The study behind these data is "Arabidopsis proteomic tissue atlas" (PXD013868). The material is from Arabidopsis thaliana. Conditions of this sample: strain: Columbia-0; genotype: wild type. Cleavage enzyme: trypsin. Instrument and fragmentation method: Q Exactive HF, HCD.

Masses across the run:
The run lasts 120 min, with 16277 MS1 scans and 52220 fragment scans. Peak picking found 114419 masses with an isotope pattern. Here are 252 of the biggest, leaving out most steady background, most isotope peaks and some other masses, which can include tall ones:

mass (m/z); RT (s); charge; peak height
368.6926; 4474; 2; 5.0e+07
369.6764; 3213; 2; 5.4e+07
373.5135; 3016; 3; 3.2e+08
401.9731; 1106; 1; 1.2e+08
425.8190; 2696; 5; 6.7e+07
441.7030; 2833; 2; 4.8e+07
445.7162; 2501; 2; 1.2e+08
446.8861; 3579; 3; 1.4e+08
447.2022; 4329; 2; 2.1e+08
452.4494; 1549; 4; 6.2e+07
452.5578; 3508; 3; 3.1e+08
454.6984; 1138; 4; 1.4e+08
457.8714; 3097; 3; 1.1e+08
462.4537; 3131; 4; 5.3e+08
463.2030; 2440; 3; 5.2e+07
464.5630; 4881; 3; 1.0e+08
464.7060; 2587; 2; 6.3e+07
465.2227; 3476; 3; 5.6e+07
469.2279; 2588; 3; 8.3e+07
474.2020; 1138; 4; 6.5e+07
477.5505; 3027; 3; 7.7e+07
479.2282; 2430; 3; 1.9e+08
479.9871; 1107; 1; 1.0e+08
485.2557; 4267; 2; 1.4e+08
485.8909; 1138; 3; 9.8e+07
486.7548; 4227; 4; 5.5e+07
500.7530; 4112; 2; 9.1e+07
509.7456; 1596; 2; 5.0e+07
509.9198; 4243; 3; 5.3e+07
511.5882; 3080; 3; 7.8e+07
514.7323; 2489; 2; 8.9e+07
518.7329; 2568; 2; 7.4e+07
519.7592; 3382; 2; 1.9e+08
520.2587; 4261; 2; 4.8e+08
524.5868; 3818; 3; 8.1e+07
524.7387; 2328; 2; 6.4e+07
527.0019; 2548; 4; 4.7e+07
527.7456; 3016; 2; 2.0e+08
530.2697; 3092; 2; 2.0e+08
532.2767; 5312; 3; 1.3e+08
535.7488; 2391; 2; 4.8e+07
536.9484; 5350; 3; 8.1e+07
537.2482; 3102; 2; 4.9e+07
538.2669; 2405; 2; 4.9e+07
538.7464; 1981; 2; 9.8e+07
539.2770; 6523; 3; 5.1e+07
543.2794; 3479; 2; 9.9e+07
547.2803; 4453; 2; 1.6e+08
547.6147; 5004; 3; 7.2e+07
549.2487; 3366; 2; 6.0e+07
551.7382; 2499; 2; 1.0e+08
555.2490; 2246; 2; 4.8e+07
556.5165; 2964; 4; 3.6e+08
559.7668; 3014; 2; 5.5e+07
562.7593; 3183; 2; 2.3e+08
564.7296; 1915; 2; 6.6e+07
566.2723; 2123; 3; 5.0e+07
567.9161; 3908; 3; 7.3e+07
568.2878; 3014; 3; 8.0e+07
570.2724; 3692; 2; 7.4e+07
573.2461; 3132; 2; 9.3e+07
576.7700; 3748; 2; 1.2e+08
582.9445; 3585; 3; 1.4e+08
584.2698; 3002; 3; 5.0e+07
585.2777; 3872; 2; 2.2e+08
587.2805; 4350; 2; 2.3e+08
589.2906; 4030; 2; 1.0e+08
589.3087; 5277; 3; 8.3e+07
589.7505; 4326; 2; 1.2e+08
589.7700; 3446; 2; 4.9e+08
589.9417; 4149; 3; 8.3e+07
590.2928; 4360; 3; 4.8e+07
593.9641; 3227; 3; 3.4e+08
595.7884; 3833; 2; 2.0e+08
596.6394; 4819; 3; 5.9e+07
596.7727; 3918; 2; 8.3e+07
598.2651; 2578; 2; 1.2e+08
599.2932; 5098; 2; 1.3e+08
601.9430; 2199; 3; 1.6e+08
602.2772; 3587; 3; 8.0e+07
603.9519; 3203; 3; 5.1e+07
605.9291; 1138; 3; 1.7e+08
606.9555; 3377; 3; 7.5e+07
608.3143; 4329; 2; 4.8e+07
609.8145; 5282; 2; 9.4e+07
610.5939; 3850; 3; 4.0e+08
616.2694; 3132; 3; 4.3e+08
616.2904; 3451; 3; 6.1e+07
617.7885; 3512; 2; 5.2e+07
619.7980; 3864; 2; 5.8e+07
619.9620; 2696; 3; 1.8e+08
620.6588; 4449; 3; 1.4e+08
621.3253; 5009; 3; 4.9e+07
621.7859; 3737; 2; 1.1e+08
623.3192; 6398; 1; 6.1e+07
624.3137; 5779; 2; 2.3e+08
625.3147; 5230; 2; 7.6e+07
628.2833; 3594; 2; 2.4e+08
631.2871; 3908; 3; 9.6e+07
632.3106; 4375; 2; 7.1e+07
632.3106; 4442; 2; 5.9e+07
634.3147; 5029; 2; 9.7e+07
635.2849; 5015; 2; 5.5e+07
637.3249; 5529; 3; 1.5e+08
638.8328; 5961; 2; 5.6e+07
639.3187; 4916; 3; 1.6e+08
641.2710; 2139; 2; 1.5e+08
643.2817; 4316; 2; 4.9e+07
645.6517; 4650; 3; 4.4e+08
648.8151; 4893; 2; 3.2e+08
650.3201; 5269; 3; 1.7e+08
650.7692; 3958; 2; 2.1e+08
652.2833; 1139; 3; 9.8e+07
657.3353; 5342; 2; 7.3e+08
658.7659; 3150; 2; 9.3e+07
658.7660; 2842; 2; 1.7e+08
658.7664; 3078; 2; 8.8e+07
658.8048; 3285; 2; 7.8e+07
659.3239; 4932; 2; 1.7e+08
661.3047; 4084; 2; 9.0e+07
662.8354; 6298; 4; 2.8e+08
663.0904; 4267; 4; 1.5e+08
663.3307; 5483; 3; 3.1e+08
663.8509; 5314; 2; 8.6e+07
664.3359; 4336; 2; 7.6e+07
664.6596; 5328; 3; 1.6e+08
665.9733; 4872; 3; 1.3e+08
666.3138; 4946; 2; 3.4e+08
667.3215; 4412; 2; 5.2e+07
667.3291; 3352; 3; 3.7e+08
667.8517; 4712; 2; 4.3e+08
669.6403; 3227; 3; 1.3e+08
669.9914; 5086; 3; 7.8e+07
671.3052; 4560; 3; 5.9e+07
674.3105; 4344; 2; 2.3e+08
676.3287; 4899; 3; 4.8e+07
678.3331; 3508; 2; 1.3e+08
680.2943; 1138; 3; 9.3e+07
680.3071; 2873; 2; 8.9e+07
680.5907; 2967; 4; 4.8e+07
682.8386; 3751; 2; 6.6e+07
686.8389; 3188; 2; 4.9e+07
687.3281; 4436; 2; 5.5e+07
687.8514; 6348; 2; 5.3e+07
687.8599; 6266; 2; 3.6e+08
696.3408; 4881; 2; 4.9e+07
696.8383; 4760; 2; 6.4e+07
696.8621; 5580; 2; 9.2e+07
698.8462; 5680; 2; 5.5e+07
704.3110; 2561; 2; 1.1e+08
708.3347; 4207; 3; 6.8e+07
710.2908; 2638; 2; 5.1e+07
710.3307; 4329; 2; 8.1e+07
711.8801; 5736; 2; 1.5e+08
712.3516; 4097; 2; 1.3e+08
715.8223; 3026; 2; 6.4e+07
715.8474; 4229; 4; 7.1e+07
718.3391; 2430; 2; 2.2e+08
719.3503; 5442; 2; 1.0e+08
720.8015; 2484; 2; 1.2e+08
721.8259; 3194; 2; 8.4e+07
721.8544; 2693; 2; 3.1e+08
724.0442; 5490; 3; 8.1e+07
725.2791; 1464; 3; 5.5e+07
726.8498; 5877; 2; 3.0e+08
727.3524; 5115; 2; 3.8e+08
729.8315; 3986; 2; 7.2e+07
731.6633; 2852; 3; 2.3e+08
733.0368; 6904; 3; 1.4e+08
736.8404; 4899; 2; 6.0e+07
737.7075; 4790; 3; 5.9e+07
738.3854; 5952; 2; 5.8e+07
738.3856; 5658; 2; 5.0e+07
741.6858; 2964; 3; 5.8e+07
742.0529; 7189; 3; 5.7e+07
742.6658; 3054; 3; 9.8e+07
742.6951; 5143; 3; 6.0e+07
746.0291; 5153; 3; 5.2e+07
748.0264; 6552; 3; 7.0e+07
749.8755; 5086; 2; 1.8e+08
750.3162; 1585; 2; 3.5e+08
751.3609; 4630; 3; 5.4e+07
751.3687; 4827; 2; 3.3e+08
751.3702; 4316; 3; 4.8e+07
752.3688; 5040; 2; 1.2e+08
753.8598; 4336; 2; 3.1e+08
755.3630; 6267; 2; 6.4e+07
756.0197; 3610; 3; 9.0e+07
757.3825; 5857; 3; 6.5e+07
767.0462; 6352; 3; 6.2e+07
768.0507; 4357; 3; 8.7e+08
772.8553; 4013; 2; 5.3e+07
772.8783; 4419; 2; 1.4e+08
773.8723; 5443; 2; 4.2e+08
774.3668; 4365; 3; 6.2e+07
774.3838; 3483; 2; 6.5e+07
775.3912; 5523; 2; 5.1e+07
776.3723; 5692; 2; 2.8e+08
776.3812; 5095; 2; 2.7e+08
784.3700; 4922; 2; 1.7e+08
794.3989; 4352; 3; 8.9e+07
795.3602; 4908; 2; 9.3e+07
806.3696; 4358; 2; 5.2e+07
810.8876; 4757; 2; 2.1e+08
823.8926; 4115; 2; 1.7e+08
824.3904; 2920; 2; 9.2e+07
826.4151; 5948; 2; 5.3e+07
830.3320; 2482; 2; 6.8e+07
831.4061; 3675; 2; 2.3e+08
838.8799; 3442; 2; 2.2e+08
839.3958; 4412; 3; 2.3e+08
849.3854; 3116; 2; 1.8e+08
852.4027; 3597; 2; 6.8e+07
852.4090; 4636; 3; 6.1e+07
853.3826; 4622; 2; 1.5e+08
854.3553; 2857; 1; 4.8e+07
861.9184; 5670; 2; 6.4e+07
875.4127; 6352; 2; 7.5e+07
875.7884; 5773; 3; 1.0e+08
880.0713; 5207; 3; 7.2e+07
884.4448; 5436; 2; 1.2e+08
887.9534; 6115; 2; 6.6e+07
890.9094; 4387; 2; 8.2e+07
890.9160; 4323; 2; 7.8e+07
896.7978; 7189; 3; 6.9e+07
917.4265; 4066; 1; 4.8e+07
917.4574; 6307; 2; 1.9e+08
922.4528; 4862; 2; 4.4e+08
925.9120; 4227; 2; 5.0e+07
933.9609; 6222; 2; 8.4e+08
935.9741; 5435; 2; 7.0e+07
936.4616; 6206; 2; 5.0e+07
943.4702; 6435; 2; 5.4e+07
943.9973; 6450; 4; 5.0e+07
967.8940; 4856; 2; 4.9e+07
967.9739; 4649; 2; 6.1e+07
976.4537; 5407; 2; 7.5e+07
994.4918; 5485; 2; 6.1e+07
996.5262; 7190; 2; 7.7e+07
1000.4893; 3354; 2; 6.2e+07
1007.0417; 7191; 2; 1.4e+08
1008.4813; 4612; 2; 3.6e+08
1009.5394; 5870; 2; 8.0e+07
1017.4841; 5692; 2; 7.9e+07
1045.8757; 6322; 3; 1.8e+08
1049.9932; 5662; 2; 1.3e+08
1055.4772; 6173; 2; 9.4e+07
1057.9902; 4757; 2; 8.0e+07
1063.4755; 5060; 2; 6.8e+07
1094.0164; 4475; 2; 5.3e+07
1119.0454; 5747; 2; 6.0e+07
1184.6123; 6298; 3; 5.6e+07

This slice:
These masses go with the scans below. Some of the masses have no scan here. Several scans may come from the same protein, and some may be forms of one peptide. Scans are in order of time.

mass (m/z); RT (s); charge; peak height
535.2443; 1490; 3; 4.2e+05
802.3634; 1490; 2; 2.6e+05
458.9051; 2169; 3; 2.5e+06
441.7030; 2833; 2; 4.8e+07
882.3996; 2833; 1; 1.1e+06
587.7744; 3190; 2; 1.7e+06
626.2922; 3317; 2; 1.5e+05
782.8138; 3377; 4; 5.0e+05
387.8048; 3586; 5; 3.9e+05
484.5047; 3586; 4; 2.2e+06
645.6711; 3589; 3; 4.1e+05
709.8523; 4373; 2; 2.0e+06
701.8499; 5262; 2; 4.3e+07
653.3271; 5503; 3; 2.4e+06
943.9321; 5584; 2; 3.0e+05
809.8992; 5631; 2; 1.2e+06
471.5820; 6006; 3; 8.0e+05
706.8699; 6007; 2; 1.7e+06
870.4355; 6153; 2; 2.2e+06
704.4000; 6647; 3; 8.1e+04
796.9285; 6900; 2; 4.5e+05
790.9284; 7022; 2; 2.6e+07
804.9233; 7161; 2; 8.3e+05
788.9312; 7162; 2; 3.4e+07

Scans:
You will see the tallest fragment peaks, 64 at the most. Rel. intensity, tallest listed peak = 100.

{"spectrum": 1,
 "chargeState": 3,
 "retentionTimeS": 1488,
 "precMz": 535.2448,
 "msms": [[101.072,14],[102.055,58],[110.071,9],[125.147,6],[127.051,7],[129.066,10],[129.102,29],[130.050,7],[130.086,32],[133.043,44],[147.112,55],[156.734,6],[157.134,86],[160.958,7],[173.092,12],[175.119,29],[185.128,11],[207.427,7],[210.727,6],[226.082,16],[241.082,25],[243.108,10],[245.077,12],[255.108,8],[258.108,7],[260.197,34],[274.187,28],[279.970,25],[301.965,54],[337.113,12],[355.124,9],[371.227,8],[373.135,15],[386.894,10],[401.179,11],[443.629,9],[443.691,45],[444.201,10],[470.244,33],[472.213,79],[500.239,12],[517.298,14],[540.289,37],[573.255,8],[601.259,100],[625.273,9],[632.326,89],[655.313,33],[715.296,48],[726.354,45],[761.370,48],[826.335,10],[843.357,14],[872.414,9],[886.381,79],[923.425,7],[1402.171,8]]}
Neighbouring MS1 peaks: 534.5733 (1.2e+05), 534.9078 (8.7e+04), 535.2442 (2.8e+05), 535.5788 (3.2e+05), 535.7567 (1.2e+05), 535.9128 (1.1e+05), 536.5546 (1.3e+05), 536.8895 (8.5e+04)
Candidate: DREAENQEDEQIK
Probability: 99%
Source protein: AAA-ATPase At2g18193 (At2g18193, Q8GW96)
Marked peaks:
101.072 immonium Q
102.055 immonium E
129.102 y1-H2O
130.086 y1-NH3
147.112 y1
255.108 b2-NH3
260.197 y2
355.124 internal-QED-H2O
371.227 y3-NH3
373.135 internal-QED
401.179 b3
472.213 b4
517.298 y4
601.259 b5
632.326 y5
715.296 b6
761.370 y6
826.335 b7-NH3
843.357 b7
Probable second peptide in the scan: ALC(cam)ADHEVR [z=2] - y1 175.119, b2 185.128, y2 274.187, y4 540.289, y5 655.313, y6 726.354, y7 886.381

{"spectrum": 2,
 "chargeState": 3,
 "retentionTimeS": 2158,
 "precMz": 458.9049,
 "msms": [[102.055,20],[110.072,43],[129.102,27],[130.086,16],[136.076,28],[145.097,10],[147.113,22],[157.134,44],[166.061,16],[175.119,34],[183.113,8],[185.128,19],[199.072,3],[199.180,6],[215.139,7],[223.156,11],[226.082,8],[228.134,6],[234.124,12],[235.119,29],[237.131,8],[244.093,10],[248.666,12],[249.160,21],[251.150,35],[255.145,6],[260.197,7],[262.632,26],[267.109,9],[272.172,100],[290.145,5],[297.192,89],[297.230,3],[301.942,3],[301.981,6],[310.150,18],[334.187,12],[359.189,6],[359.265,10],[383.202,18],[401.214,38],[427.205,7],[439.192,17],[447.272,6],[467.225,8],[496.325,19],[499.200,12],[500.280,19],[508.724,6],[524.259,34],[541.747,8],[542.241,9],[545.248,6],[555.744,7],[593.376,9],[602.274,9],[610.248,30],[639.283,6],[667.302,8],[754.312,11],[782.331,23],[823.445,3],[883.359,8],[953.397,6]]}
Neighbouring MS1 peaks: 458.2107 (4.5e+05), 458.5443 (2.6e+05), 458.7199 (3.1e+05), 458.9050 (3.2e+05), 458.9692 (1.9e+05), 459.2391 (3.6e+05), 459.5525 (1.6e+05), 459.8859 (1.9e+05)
Candidate: TAHEIDDPHVIK
Probability: 99%
Source protein: MLP-like protein 423 (MLP423, Q93VR4)
Marked peaks:
102.055 immonium E
110.072 immonium H
129.102 y1-H2O
130.086 y1-NH3
145.097 a2
147.113 y1
248.666 y4^2
260.197 y2
297.192 y5^2
310.150 b3
334.187 internal-PHV
359.265 y3
439.192 b4
447.272 internal-PHVI
496.325 y4
508.724 b9^2
593.376 y5
667.302 b6
782.331 b7

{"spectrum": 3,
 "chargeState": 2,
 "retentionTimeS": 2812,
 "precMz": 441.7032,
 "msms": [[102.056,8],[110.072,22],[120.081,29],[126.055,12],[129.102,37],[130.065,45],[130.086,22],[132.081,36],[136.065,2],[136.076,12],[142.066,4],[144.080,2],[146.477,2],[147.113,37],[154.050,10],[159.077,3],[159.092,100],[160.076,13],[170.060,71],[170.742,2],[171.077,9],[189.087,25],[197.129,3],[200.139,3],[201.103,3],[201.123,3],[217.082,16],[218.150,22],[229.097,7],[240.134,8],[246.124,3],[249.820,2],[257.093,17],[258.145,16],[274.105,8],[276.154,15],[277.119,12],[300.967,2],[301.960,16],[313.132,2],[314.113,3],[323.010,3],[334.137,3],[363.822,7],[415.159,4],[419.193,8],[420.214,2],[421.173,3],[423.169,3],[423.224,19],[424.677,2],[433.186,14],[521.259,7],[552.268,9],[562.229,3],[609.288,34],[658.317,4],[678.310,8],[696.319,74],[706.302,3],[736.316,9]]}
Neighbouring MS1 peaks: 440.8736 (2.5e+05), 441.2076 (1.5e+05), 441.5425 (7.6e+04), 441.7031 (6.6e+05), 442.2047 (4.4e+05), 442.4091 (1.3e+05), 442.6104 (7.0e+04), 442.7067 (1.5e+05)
Candidate: WSGEFEK
Probability: 99%
Source protein: MLP-like protein 423 (MLP423, Q93VR4)
Marked peaks:
102.056 immonium E
120.081 immonium F
129.102 y1-H2O
130.086 y1-NH3
147.113 y1
159.092 immonium W
246.124 a2
258.145 y2-H2O
274.105 internal-SGE
276.154 y2
277.119 internal-EF
313.132 b3-H2O
334.137 internal-GEF
421.173 internal-SGEF
423.224 y3
433.186 p-NH3^2
552.268 y4
609.288 y5
678.310 y6-H2O
696.319 y6

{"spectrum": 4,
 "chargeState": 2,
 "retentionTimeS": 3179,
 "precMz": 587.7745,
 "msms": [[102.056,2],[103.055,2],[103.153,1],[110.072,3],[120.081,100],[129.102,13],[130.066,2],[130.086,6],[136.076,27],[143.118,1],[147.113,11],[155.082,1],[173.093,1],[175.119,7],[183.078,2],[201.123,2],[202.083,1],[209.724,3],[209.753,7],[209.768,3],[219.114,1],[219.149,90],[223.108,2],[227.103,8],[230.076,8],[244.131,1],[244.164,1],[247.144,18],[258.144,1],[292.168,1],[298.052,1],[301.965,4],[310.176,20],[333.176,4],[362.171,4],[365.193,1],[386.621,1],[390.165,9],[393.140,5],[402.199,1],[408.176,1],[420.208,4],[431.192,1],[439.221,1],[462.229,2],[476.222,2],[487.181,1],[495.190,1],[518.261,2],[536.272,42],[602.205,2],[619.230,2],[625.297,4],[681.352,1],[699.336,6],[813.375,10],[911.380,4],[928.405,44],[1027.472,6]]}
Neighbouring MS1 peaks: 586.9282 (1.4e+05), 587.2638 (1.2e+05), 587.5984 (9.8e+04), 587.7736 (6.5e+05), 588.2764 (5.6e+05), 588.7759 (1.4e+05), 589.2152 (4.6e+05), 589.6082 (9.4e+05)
Candidate: FVDNYPEYK
Probability: 99%
Source protein: Vacuolar protein sorting-associated protein 45 homolog (VPS45, O49048)
Marked peaks:
102.056 immonium E
120.081 immonium F
129.102 y1-H2O
130.086 y1-NH3
136.076 immonium Y
147.113 y1
202.083 internal-DN-CO
219.149 a2
227.103 internal-PE
230.076 internal-DN
247.144 b2
292.168 y2-H2O
310.176 y2
362.171 b3
390.165 internal-YPE
393.140 internal-DNY
439.221 y3
518.261 y4-H2O
536.272 y4
699.336 y5
813.375 y6
911.380 y7-NH3
928.405 y7
1027.472 y8

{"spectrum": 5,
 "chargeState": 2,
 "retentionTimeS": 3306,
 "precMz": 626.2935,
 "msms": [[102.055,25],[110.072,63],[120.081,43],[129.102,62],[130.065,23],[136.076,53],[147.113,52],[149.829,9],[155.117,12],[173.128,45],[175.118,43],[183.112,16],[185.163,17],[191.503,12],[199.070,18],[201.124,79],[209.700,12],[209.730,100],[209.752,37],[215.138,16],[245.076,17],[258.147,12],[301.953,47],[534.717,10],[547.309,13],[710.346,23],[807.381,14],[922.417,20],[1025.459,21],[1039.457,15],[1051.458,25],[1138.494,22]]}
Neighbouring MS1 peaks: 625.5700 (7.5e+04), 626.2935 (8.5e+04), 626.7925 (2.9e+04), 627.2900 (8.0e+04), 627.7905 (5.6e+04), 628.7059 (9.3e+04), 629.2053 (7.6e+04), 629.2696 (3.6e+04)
Candidate: LSEDEMATIDK
Probability: 99%
Source protein: Protein FAM91A1 (C24_LOCUS3421, A0A5S9WLU8)
Marked peaks:
102.055 immonium E
129.102 y1-H2O
147.113 y1
173.128 a2
183.112 b2-H2O
201.124 b2
547.309 y5
922.417 y8
1051.458 y9
1138.494 y10

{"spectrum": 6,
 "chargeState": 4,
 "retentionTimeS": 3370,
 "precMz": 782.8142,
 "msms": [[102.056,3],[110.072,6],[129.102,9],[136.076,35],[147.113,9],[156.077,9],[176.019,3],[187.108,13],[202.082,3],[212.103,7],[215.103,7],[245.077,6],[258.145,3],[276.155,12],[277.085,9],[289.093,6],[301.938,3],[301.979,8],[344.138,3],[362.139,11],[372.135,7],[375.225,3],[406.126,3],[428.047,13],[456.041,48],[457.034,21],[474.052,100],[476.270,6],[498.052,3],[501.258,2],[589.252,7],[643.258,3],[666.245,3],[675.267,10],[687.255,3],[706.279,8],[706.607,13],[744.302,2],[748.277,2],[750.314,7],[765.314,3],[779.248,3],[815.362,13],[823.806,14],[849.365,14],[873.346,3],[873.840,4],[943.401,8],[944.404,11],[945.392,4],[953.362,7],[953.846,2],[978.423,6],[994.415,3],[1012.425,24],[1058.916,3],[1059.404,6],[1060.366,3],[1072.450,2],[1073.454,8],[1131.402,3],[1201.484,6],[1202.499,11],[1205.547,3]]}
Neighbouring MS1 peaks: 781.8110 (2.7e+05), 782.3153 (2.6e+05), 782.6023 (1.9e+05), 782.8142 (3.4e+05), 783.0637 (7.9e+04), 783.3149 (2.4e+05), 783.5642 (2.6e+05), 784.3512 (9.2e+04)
Candidate: DETKDPYYPNC(cam)VC(cam)INQASGHDC(cam)SC(cam)TH
Probability: 90%
Source protein: Defensin-like protein (At1g77525, B3H4V4)
Marked peaks:
102.056 immonium E
110.072 immonium H
136.076 immonium Y
156.077 y1
245.077 b2
372.135 internal-PNC(cam)
589.252 b5
687.255 y12^2
706.279 y18^3
779.248 y6
823.806 y14^2
849.365 b7
873.346 y15^2
873.840 y15^2 iso1
953.362 y16^2
994.415 b8-H2O
1012.425 b8
1058.916 y18^2
1060.366 y9
1131.402 y10
Probable second peptide in the scan: DVM(ox)EEC(cam)C(cam)FTVEK [z=2] - y1 147.113, b2 215.103, y2 276.155, b3 362.139, y3 375.225, y4 476.270, y7 943.401, y8 1072.450, y9 1201.484

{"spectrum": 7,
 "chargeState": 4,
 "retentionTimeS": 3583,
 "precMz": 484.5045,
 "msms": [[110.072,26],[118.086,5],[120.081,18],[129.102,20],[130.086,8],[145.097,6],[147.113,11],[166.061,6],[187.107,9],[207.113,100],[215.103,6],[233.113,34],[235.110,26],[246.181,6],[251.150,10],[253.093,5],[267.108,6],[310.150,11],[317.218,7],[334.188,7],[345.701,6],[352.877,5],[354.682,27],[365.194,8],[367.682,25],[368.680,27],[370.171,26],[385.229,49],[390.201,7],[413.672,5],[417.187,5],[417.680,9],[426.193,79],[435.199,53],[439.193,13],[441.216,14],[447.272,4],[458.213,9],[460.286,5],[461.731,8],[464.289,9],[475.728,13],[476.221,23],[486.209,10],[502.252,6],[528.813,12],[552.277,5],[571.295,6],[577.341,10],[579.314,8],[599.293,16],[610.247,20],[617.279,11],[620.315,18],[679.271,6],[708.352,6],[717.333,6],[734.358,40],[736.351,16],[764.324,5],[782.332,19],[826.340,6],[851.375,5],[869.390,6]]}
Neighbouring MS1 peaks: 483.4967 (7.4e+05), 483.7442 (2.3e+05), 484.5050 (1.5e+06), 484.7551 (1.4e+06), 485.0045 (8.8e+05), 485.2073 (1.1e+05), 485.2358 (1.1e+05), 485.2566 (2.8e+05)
Compared with scan 2, this peptide measures about 560.30 Da heavier. Recurring here: that scan's b3, b4, b7 and y1. Moved by the same mass, divided by the ion's charge: scan 2's y4^2 to 528.813 (y9^2 here), y5^2 to 577.341 (y10^2 here).
Candidate: TAHEIDDPHVIKDFAVK
Probability: 99%
Source protein: MLP-like protein 423 (MLP423, Q93VR4)
Marked peaks:
110.072 immonium H
120.081 immonium F
129.102 y1-H2O
130.086 y1-NH3
145.097 a2
147.113 y1
246.181 y2
310.150 b3
317.218 y3
334.188 internal-PHV
352.877 y9^3
385.229 y10^3
439.193 b4
447.272 internal-PHVI
460.286 y8^2
464.289 y4
528.813 y9^2
552.277 b5
577.341 y10^2
579.314 y5
764.324 b7-H2O
782.332 b7

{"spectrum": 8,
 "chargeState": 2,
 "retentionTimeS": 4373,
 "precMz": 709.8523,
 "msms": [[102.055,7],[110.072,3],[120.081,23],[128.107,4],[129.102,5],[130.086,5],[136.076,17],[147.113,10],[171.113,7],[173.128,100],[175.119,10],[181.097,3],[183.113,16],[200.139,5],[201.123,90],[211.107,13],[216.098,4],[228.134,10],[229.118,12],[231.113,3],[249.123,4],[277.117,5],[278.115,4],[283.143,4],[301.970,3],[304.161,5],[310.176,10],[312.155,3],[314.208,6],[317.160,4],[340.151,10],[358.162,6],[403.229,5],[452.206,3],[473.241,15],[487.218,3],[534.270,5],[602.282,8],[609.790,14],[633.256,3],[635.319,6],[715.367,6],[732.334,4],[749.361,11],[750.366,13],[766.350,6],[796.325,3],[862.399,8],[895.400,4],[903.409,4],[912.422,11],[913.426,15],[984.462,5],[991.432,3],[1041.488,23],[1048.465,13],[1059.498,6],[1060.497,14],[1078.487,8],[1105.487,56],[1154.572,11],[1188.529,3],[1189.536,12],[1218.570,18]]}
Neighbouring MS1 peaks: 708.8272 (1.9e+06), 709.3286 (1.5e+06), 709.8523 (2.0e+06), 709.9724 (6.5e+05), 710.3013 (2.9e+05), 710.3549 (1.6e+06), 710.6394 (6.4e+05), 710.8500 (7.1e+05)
Candidate: SIIGGEM(ox)LEYYK
Probability: 99%
Source protein: MLP-like protein 423 (MLP423, Q93VR4)
Marked peaks:
102.055 immonium E
129.102 y1-H2O
130.086 y1-NH3
136.076 immonium Y
147.113 y1
171.113 internal-IG
173.128 a2
183.113 b2-H2O
201.123 b2
228.134 internal-IGG
310.176 y2
314.208 b3
473.241 y3
487.218 y7-H2O^2
602.282 y4
609.790 y10^2
715.367 y5
862.399 y6
984.462 y8-CH4SO
1041.488 y9-CH4SO
1048.465 y8
1105.487 y9
1154.572 y10-CH4SO
1218.570 y10

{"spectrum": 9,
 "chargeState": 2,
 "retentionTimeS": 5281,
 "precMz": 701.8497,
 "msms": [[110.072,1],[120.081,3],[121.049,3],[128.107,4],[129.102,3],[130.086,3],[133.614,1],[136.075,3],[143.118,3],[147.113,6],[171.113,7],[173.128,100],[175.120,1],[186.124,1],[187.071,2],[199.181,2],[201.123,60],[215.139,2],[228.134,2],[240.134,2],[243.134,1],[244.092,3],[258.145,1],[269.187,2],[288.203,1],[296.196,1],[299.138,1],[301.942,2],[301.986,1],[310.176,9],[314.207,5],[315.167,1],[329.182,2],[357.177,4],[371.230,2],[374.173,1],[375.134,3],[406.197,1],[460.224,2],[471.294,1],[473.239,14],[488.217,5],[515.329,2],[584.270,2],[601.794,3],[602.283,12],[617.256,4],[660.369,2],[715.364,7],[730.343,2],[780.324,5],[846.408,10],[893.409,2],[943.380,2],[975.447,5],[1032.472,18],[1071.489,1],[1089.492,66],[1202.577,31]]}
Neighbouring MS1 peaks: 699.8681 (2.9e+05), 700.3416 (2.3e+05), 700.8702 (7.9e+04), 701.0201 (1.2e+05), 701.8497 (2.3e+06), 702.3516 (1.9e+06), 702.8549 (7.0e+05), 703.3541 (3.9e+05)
Against scan 8, this peptide measures about 16.01 Da lighter. The peaks in common include scan 8's b2, b3, y1, y2, y3, y4 and y5. Moved by the same mass, divided by the ion's charge: that scan's y6 to 846.408, y8 to 1032.472, y9 to 1089.492, y10 to 1202.577, y10^2 to 601.794.
Candidate: SIIGGEMLEYYK
Probability: 99%
Source protein: MLP-like protein 423 (MLP423, Q93VR4)
Marked peaks:
129.102 y1-H2O
130.086 y1-NH3
136.075 immonium Y
143.118 internal-IG-CO
147.113 y1
171.113 internal-IG
173.128 a2
187.071 internal-GE
201.123 b2
215.139 internal-LE-CO
228.134 internal-IGG
243.134 internal-LE
244.092 internal-GGE
296.196 b3-H2O
310.176 y2
314.207 b3
357.177 internal-IGGE
371.230 b4
374.173 internal-EML
375.134 internal-GGEM
406.197 internal-LEY
473.239 y3
584.270 y4-H2O
601.794 y10^2
602.283 y4
715.364 y5
846.408 y6
975.447 y7
1032.472 y8
1071.489 y9-H2O
1089.492 y9
1202.577 y10

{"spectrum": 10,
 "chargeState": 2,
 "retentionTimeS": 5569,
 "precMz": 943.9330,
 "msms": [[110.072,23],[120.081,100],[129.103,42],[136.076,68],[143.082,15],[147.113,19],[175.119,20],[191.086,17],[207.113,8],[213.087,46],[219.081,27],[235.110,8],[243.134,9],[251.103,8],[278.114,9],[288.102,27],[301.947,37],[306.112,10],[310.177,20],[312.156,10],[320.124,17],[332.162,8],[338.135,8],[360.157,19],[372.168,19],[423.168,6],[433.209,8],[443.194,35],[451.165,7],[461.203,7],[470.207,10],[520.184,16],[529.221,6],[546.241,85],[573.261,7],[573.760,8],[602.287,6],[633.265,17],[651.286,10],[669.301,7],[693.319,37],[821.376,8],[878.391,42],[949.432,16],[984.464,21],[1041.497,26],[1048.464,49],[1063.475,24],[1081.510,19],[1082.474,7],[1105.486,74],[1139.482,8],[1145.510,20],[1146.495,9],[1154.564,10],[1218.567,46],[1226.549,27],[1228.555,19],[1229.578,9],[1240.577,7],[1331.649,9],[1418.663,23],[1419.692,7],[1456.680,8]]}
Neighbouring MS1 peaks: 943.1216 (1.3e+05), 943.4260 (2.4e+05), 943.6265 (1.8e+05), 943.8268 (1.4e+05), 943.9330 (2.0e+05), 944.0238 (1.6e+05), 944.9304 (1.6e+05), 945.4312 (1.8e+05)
Against scan 8, this peptide measures about 468.16 Da heavier. Recurring here: scan 8's y1, y2, y4, y8, y9 and y10. Moved by the same mass: that scan's b2 to 669.301 (b6 here).
Candidate: SMSYSIIGGEM(ox)LEYYK
Probability: 99%
Source protein: MLP-like protein 423 (MLP423, Q93VR4)
Marked peaks:
129.103 y1-H2O
136.076 immonium Y
147.113 y1
191.086 a2
219.081 b2
278.114 a3
288.102 b3-H2O
306.112 b3
310.177 y2
320.124 internal-SYS-H2O
338.135 internal-SYS
451.165 b4-H2O
602.287 y4
651.286 b6-H2O
669.301 b6
821.376 b8-H2O
878.391 b9-H2O
984.464 y8-CH4SO
1048.464 y8
1105.486 y9
1218.567 y10
1331.649 y11
1418.663 y12

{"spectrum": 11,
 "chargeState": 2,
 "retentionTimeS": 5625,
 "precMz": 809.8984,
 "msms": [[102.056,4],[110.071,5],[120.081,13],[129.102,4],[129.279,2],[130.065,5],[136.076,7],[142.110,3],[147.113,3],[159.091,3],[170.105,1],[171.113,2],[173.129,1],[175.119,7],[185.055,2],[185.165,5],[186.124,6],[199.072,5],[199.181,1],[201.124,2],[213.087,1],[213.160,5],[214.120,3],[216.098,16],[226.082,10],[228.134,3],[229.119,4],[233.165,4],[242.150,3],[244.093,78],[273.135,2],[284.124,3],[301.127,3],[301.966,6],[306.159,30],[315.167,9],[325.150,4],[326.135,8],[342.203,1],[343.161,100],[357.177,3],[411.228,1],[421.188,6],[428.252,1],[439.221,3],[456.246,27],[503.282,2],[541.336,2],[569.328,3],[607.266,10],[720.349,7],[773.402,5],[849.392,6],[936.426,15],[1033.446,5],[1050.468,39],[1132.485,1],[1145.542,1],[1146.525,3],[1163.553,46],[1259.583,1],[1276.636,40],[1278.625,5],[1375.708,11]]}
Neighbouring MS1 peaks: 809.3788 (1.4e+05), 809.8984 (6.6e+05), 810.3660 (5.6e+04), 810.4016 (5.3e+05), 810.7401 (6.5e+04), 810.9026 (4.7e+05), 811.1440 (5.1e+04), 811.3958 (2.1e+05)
Candidate: NEVIINSEIWDMR
Probability: 99%
Source protein: DDB1- and CUL4-associated factor homolog 1 (DCAF1, Q9M086)
Marked peaks:
102.056 immonium E
159.091 immonium W
175.119 y1
185.165 internal-VI-CO
201.124 internal-EV-CO
213.160 internal-VI
216.098 a2
226.082 b2-H2O
228.134 internal-IN
229.119 internal-EV
244.093 b2
306.159 y2
315.167 a3
325.150 b3-H2O
326.135 b3-NH3
342.203 internal-EVI
343.161 b3
421.188 y3
428.252 a4
439.221 b4-NH3
456.246 b4
541.336 a5
569.328 b5
607.266 y4
720.349 y5
849.392 y6
936.426 y7
1033.446 y8-NH3
1050.468 y8
1145.542 y9-H2O
1146.525 y9-NH3
1163.553 y9
1276.636 y10
1375.708 y11

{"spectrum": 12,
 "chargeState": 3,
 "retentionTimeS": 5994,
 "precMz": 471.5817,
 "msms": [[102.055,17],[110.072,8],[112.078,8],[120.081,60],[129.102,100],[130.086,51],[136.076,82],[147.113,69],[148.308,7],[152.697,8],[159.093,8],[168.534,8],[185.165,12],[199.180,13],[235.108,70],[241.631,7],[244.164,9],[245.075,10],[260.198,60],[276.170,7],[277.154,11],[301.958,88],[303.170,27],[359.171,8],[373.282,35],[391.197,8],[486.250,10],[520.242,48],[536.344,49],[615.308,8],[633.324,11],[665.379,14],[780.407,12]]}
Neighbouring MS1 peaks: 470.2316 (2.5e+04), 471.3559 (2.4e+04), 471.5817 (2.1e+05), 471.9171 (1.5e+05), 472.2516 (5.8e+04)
Candidate: N(deam)FKEIDEYLLK
Probability: 95%
Source protein: MLP-like protein 423 (MLP423, Q93VR4)
Marked peaks:
102.055 immonium E
120.081 immonium F
129.102 y1-H2O
130.086 y1-NH3
136.076 immonium Y
147.113 y1
235.108 a2
245.075 internal-DE
260.198 y2
276.170 internal-FK
277.154 internal-YL
373.282 y3
391.197 b3
520.242 b4
536.344 y4
615.308 b5-H2O
633.324 b5
665.379 y5
780.407 y6

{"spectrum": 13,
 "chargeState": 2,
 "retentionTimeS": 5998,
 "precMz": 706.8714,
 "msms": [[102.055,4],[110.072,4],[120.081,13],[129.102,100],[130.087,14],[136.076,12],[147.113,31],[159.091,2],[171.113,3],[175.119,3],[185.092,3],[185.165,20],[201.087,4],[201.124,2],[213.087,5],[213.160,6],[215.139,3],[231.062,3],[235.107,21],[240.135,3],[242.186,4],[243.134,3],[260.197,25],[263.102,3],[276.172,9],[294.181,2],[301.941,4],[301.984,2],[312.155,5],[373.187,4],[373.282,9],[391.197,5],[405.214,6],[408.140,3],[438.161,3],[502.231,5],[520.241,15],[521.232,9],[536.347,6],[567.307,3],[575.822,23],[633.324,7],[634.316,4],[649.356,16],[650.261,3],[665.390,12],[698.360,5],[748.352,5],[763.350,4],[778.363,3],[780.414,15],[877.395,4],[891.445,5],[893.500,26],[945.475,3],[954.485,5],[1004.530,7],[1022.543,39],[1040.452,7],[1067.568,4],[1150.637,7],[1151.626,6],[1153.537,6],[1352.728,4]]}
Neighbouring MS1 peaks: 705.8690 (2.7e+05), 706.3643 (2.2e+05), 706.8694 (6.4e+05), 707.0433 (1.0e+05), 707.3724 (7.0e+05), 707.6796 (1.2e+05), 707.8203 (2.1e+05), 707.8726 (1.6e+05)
The same neutral mass as scan 12, in a different charge state and at about the same time. Recurring here: that scan's b4, b5, y1, y2, y3, y4, y5 and y6.
Candidate: N(deam)FKEIDEYLLK
Probability: 99%
Source protein: MLP-like protein 423 (MLP423, Q93VR4)
Marked peaks:
102.055 immonium E
120.081 immonium F
129.102 y1-H2O
130.087 y1-NH3
136.076 immonium Y
147.113 y1
215.139 internal-EI-CO
235.107 a2
242.186 y2-H2O
243.134 internal-EI
260.197 y2
263.102 b2
276.172 internal-FK
373.187 b3-H2O
373.282 y3
391.197 b3
405.214 internal-FKE
408.140 internal-DEY
502.231 b4-H2O
520.241 b4
536.347 y4
567.307 y9-NH3^2
575.822 y9^2
633.324 b5
649.356 y10^2
665.390 y5
698.360 p-NH3^2
748.352 b6
780.414 y6
877.395 b7
893.500 y7
1004.530 y8-H2O
1022.543 y8
1040.452 b8
1150.637 y9
1153.537 b9

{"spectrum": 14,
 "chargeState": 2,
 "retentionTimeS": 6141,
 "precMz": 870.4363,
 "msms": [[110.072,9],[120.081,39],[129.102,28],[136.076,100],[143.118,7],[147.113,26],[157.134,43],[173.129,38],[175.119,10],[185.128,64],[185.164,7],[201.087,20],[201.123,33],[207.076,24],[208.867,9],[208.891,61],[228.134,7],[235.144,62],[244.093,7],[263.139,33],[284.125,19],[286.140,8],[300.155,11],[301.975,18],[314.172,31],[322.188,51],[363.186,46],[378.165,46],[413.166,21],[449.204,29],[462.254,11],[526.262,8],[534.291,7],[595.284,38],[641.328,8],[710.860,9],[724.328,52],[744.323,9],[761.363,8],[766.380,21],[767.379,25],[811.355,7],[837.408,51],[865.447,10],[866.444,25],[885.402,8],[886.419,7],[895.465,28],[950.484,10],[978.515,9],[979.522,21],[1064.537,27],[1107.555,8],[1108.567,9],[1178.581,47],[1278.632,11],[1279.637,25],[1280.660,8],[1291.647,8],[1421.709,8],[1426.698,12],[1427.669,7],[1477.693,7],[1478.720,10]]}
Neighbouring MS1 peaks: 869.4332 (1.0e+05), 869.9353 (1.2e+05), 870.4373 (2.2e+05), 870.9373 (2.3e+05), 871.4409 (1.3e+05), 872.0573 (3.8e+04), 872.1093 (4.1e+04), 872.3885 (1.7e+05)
Candidate: YVDALNNLIEGTDFR
Probability: 99%
Source protein: Protein kinase domain-containing protein (At5g57610, A0A178UE09)
Marked peaks:
120.081 immonium F
136.076 immonium Y
157.134 internal-AL-CO
175.119 y1
185.128 internal-AL
228.134 internal-LN
235.144 a2
263.139 b2
286.140 internal-VDA
300.155 internal-DAL
322.188 y2
378.165 b3
449.204 b4
595.284 y5
724.328 y6
837.408 y7
1064.537 y9
1178.581 y10

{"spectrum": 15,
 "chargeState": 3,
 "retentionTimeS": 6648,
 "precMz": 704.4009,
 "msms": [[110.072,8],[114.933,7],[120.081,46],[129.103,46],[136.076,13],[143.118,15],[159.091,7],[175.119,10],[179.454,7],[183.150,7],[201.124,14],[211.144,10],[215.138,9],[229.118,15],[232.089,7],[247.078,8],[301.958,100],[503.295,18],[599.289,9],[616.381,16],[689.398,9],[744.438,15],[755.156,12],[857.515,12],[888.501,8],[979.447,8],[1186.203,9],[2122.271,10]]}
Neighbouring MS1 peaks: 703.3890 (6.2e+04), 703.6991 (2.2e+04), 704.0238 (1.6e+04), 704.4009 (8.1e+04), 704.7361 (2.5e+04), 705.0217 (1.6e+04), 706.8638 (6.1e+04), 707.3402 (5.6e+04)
Candidate: IPEVHIPEEPILQLASGLR
Probability: 45%
Alternative assignments: IPEVHIPEEPLLQLASGLR (45%)
Source protein: Reticulon-like protein B1 (RTNLB1, Q9SUR3) (or a close relative)
Marked peaks (first sequence):
110.072 immonium H
175.119 y1
183.150 a2
211.144 b2
503.295 y5
616.381 y6
689.398 b6
744.438 y7
857.515 y8

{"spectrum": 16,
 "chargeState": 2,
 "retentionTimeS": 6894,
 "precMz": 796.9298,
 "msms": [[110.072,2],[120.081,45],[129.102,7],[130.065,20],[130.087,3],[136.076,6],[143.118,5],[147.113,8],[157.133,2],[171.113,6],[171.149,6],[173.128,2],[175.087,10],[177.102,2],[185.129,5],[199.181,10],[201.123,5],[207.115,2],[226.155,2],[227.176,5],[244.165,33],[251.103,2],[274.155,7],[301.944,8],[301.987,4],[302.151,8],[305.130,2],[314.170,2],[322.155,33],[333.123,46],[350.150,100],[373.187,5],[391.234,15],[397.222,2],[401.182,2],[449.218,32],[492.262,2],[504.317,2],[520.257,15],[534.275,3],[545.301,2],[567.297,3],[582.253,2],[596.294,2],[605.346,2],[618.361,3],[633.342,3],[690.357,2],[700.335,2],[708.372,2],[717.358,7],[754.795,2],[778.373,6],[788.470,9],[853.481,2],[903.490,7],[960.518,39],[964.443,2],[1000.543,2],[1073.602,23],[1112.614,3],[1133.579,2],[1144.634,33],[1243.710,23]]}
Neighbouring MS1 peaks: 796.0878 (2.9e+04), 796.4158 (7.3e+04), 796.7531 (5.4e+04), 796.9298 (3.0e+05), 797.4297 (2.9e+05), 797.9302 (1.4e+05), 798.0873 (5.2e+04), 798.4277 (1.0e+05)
Candidate: FW(ox)VALGDGINLFPK
Probability: 75%
Alternative assignments: something unlisted (25%)
Source protein: MLP-like protein 423 (MLP423, Q93VR4), if the peptide is right
Marked peaks:
120.081 immonium F
129.102 y1-H2O
130.087 y1-NH3
143.118 internal-VA-CO
147.113 y1
157.133 internal-AL-CO
171.113 internal-VA
185.129 internal-AL
226.155 y2-H2O
244.165 y2
274.155 internal-W(ox)V-CO
302.151 internal-W(ox)V
322.155 a2
350.150 b2
373.187 internal-W(ox)VA
391.234 y3
449.218 b3
492.262 a4
504.317 y4
520.257 b4
605.346 a5
618.361 y5
633.342 b5
690.357 b6
788.470 y7
903.490 y8
960.518 y9
1073.602 y10
1144.634 y11
1243.710 y12

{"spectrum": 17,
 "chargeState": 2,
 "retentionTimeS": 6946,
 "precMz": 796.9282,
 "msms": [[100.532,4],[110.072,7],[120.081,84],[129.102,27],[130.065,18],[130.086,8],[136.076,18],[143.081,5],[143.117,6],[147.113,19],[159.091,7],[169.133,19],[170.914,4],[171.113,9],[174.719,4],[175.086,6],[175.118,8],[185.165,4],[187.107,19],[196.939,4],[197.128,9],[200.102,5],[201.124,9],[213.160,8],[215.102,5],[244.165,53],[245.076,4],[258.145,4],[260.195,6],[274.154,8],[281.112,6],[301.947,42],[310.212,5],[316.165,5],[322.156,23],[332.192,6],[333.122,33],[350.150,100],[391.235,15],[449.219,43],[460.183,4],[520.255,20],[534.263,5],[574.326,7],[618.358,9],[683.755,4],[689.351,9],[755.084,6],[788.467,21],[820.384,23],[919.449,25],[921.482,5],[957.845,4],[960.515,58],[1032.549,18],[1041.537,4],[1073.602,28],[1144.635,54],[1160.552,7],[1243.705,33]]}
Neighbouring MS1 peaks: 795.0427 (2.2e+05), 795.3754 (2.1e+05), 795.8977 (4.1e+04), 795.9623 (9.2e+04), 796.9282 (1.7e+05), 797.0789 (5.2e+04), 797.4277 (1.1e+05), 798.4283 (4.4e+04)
Candidate: FW(ox)VALGDGINLFPK
Probability: 75%
Alternative assignments: something unlisted (25%)
Source protein: MLP-like protein 423 (MLP423, Q93VR4), if the peptide is right
Marked peaks:
120.081 immonium F
129.102 y1-H2O
130.086 y1-NH3
143.117 internal-VA-CO
147.113 y1
159.091 immonium W
171.113 internal-VA
244.165 y2
322.156 a2
350.150 b2
391.235 y3
449.219 b3
520.255 b4
618.358 y5
788.467 y7
960.515 y9
1073.602 y10
1144.635 y11
1243.705 y12

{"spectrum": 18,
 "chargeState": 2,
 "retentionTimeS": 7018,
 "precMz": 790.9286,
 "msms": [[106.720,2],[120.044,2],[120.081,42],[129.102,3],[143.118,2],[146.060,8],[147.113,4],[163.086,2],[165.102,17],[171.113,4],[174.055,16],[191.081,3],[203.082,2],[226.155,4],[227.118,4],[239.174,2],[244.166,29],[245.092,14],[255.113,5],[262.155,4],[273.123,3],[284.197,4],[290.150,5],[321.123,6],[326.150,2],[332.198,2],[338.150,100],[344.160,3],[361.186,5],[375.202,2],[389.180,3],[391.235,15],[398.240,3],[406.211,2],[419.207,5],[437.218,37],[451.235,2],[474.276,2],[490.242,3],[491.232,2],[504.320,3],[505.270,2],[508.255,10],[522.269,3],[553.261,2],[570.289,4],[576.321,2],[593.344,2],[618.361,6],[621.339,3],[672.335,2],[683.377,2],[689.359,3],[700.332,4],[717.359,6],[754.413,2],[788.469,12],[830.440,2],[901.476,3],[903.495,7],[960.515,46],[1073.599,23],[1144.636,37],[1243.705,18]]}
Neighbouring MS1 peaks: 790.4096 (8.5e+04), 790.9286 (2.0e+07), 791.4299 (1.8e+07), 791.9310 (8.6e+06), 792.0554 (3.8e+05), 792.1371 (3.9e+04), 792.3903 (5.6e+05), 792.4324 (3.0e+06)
Candidate: FW(kyn)VALGDGINLFPK
Probability: 85%
Alternative assignments: something unlisted (15%)
Source protein: MLP-like protein 423 (MLP423, Q93VR4)
Marked peaks:
120.081 immonium F
129.102 y1-H2O
143.118 internal-VA-CO
147.113 y1
171.113 internal-VA
226.155 y2-H2O
244.166 y2
262.155 internal-W(kyn)V-CO
284.197 internal-VAL
290.150 internal-W(kyn)V
338.150 b2
361.186 internal-W(kyn)VA
375.202 internal-NLF
391.235 y3
398.240 internal-GINL
419.207 b3-H2O
437.218 b3
490.242 b4-H2O
504.320 y4
508.255 b4
593.344 a5
618.361 y5
621.339 b5
788.469 y7
903.495 y8
960.515 y9
1073.599 y10
1144.636 y11
1243.705 y12

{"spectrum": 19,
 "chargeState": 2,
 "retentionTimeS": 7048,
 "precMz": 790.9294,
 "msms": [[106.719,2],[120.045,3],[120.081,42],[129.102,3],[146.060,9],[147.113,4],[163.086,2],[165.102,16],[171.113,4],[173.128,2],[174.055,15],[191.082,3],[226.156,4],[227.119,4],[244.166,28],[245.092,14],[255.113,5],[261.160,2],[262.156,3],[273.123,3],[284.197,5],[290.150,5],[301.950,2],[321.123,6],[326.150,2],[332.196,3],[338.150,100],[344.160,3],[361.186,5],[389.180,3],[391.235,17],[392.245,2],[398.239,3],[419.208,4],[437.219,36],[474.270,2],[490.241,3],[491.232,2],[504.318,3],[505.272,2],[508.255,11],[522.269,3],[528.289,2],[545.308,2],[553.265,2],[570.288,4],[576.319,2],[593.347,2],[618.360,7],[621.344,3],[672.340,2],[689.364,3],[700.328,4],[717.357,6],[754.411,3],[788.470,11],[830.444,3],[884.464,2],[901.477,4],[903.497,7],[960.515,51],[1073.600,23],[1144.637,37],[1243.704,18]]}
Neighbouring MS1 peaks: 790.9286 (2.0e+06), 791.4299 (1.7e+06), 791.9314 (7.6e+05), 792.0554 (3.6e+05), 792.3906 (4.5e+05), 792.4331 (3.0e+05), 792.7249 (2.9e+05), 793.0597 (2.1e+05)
The same precursor as scan 18. Recurring here: that scan's y4, y5, y7, y8, y9, y10, y11 and y12.
Candidate: FW(kyn)VALGDGINLFPK
Probability: 85%
Alternative assignments: something unlisted (15%)
Source protein: MLP-like protein 423 (MLP423, Q93VR4)
Marked peaks:
120.081 immonium F
129.102 y1-H2O
147.113 y1
171.113 internal-VA
226.156 y2-H2O
244.166 y2
261.160 internal-LF
262.156 internal-W(kyn)V-CO
284.197 internal-VAL
290.150 internal-W(kyn)V
338.150 b2
361.186 internal-W(kyn)VA
391.235 y3
398.239 internal-GINL
419.208 b3-H2O
437.219 b3
474.270 internal-W(kyn)VAL
490.241 b4-H2O
504.318 y4
508.255 b4
593.347 a5
618.360 y5
621.344 b5
788.470 y7
903.497 y8
960.515 y9
1073.600 y10
1144.637 y11
1243.704 y12

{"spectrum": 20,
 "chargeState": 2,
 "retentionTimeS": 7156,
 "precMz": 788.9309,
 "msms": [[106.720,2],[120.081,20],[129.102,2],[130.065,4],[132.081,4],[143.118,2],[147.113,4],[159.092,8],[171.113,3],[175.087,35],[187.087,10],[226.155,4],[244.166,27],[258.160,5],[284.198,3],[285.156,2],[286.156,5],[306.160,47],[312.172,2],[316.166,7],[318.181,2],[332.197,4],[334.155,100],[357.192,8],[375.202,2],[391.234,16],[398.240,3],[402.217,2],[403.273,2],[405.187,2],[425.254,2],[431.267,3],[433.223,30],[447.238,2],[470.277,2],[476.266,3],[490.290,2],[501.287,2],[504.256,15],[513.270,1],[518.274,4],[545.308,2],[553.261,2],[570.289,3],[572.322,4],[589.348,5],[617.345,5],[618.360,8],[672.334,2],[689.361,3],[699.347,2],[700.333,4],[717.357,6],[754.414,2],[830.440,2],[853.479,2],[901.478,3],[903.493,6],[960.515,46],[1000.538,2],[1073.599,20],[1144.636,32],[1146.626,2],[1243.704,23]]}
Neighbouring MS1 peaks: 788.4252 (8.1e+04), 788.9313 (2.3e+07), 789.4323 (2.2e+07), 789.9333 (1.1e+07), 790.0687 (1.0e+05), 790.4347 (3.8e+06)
Relative to scan 18, the neutral mass is about 4.00 Da lighter. The peaks in common include that scan's y2, y3, y5, y8, y9, y10, y11 and y12. Shifted by that mass: scan 18's b2 to 334.155, b3 to 433.223, b4 to 504.256, b5 to 617.345.
Candidate: FWVALGDGINLFPK
Probability: 99%
Source protein: MLP-like protein 423 (MLP423, Q93VR4)
Marked peaks:
120.081 immonium F
129.102 y1-H2O
143.118 internal-VA-CO
147.113 y1
159.092 immonium W
171.113 internal-VA
226.155 y2-H2O
244.166 y2
258.160 internal-WV-CO
284.198 internal-VAL
285.156 internal-GIN
286.156 internal-WV
306.160 a2
334.155 b2
357.192 internal-WVA
375.202 internal-NLF
391.234 y3
398.240 internal-GINL
433.223 b3
470.277 internal-WVAL
476.266 a4
504.256 b4
589.348 a5
617.345 b5
618.360 y5
903.493 y8
960.515 y9
1073.599 y10
1144.636 y11
1243.704 y12

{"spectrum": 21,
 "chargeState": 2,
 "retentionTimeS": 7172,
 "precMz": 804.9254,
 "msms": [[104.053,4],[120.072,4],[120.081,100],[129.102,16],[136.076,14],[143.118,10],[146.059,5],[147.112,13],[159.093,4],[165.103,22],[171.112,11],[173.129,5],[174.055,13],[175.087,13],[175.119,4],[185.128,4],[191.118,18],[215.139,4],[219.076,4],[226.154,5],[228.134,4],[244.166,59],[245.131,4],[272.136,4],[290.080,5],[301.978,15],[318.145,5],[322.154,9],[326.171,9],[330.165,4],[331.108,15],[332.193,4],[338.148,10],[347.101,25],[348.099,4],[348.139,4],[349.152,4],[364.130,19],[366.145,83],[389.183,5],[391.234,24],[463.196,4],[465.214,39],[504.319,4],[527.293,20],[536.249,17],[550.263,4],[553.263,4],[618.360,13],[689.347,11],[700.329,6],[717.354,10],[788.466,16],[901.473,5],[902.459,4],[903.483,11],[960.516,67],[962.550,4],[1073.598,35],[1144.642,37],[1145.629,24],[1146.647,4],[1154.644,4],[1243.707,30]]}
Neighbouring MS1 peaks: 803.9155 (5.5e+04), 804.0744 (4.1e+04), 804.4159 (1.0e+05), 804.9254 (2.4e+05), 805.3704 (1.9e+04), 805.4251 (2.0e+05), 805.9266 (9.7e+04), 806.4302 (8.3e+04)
Relative to scan 20, this peptide measures about 31.99 Da heavier. Shared peaks include scan 20's y2, y3, y5, y8, y9, y10, y11 and y12. Moved by the same mass: scan 20's b2 to 366.145, b3 to 465.214, b4 to 536.249.
Candidate: FW(diox)VALGDGINLFPK
Probability: 90%
Source protein: MLP-like protein 423 (MLP423, Q93VR4)
Marked peaks:
120.081 immonium F
129.102 y1-H2O
143.118 internal-VA-CO
147.112 y1
159.093 immonium W
171.112 internal-VA
185.128 internal-AL
226.154 y2-H2O
228.134 internal-IN
244.166 y2
245.131 internal-FP
318.145 internal-W(diox)V
338.148 a2
348.139 b2-H2O
366.145 b2
389.183 internal-W(diox)VA
391.234 y3
465.214 b3
504.319 y4
536.249 b4
618.360 y5
788.466 y7
903.483 y8
960.516 y9
1073.598 y10
1144.642 y11
1243.707 y12

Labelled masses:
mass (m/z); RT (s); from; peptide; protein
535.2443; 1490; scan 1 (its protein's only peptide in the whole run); DREAENQEDEQIK; At2g18193 (rests on one peptide)
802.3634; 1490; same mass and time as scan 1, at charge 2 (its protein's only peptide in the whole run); DREAENQEDEQIK; At2g18193 (rests on one peptide)
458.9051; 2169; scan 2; TAHEIDDPHVIK; MLP423
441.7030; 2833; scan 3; WSGEFEK; MLP423
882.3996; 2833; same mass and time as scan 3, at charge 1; WSGEFEK; MLP423
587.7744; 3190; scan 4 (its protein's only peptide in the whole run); FVDNYPEYK; VPS45 (rests on one peptide)
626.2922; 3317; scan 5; LSEDEMATIDK; Protein FAM91A1 (A0A5S9WLU8)
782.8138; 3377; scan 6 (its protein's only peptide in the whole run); DETKDPYYPNC(cam)VC(cam)INQASGHDC(cam)SC(cam)TH; Defensin-like protein (B3H4V4) (rests on one peptide)
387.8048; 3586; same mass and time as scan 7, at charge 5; TAHEIDDPHVIKDFAVK; MLP423
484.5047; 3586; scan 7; TAHEIDDPHVIKDFAVK; MLP423
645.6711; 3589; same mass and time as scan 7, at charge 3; TAHEIDDPHVIKDFAVK; MLP423
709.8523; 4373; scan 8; SIIGGEM(ox)LEYYK; MLP423
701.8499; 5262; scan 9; SIIGGEMLEYYK; MLP423
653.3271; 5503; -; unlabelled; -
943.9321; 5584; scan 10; SMSYSIIGGEM(ox)LEYYK; MLP423
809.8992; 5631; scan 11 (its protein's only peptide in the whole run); NEVIINSEIWDMR; DCAF1 (rests on one peptide)
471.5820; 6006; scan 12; N(deam)FKEIDEYLLK; MLP423
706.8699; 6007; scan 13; N(deam)FKEIDEYLLK; MLP423
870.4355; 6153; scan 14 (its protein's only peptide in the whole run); YVDALNNLIEGTDFR; Protein kinase domain-containing protein (A0A178UE09) (rests on one peptide)
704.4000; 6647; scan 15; IPEVHIPEEPILQLASGLR (I or L uncertain); RTNLB1 (or a close relative)
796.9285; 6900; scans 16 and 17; FW(ox)VALGDGINLFPK (uncertain); MLP423, if the peptide is right
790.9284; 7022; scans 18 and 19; FW(kyn)VALGDGINLFPK; MLP423
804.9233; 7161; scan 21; FW(diox)VALGDGINLFPK; MLP423
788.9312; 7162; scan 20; FWVALGDGINLFPK; MLP423

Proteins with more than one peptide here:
- Scans 2, 3, 7, 8, 9, 10, 12, 13, 18, 19, 20 and 21: 7 peptides of MLP-like protein 423 (MLP423, Q93VR4). These scans cover residues 20-33, 83-98 and 117-151 of its 155 residues. Scans 16 and 17 may belong here too.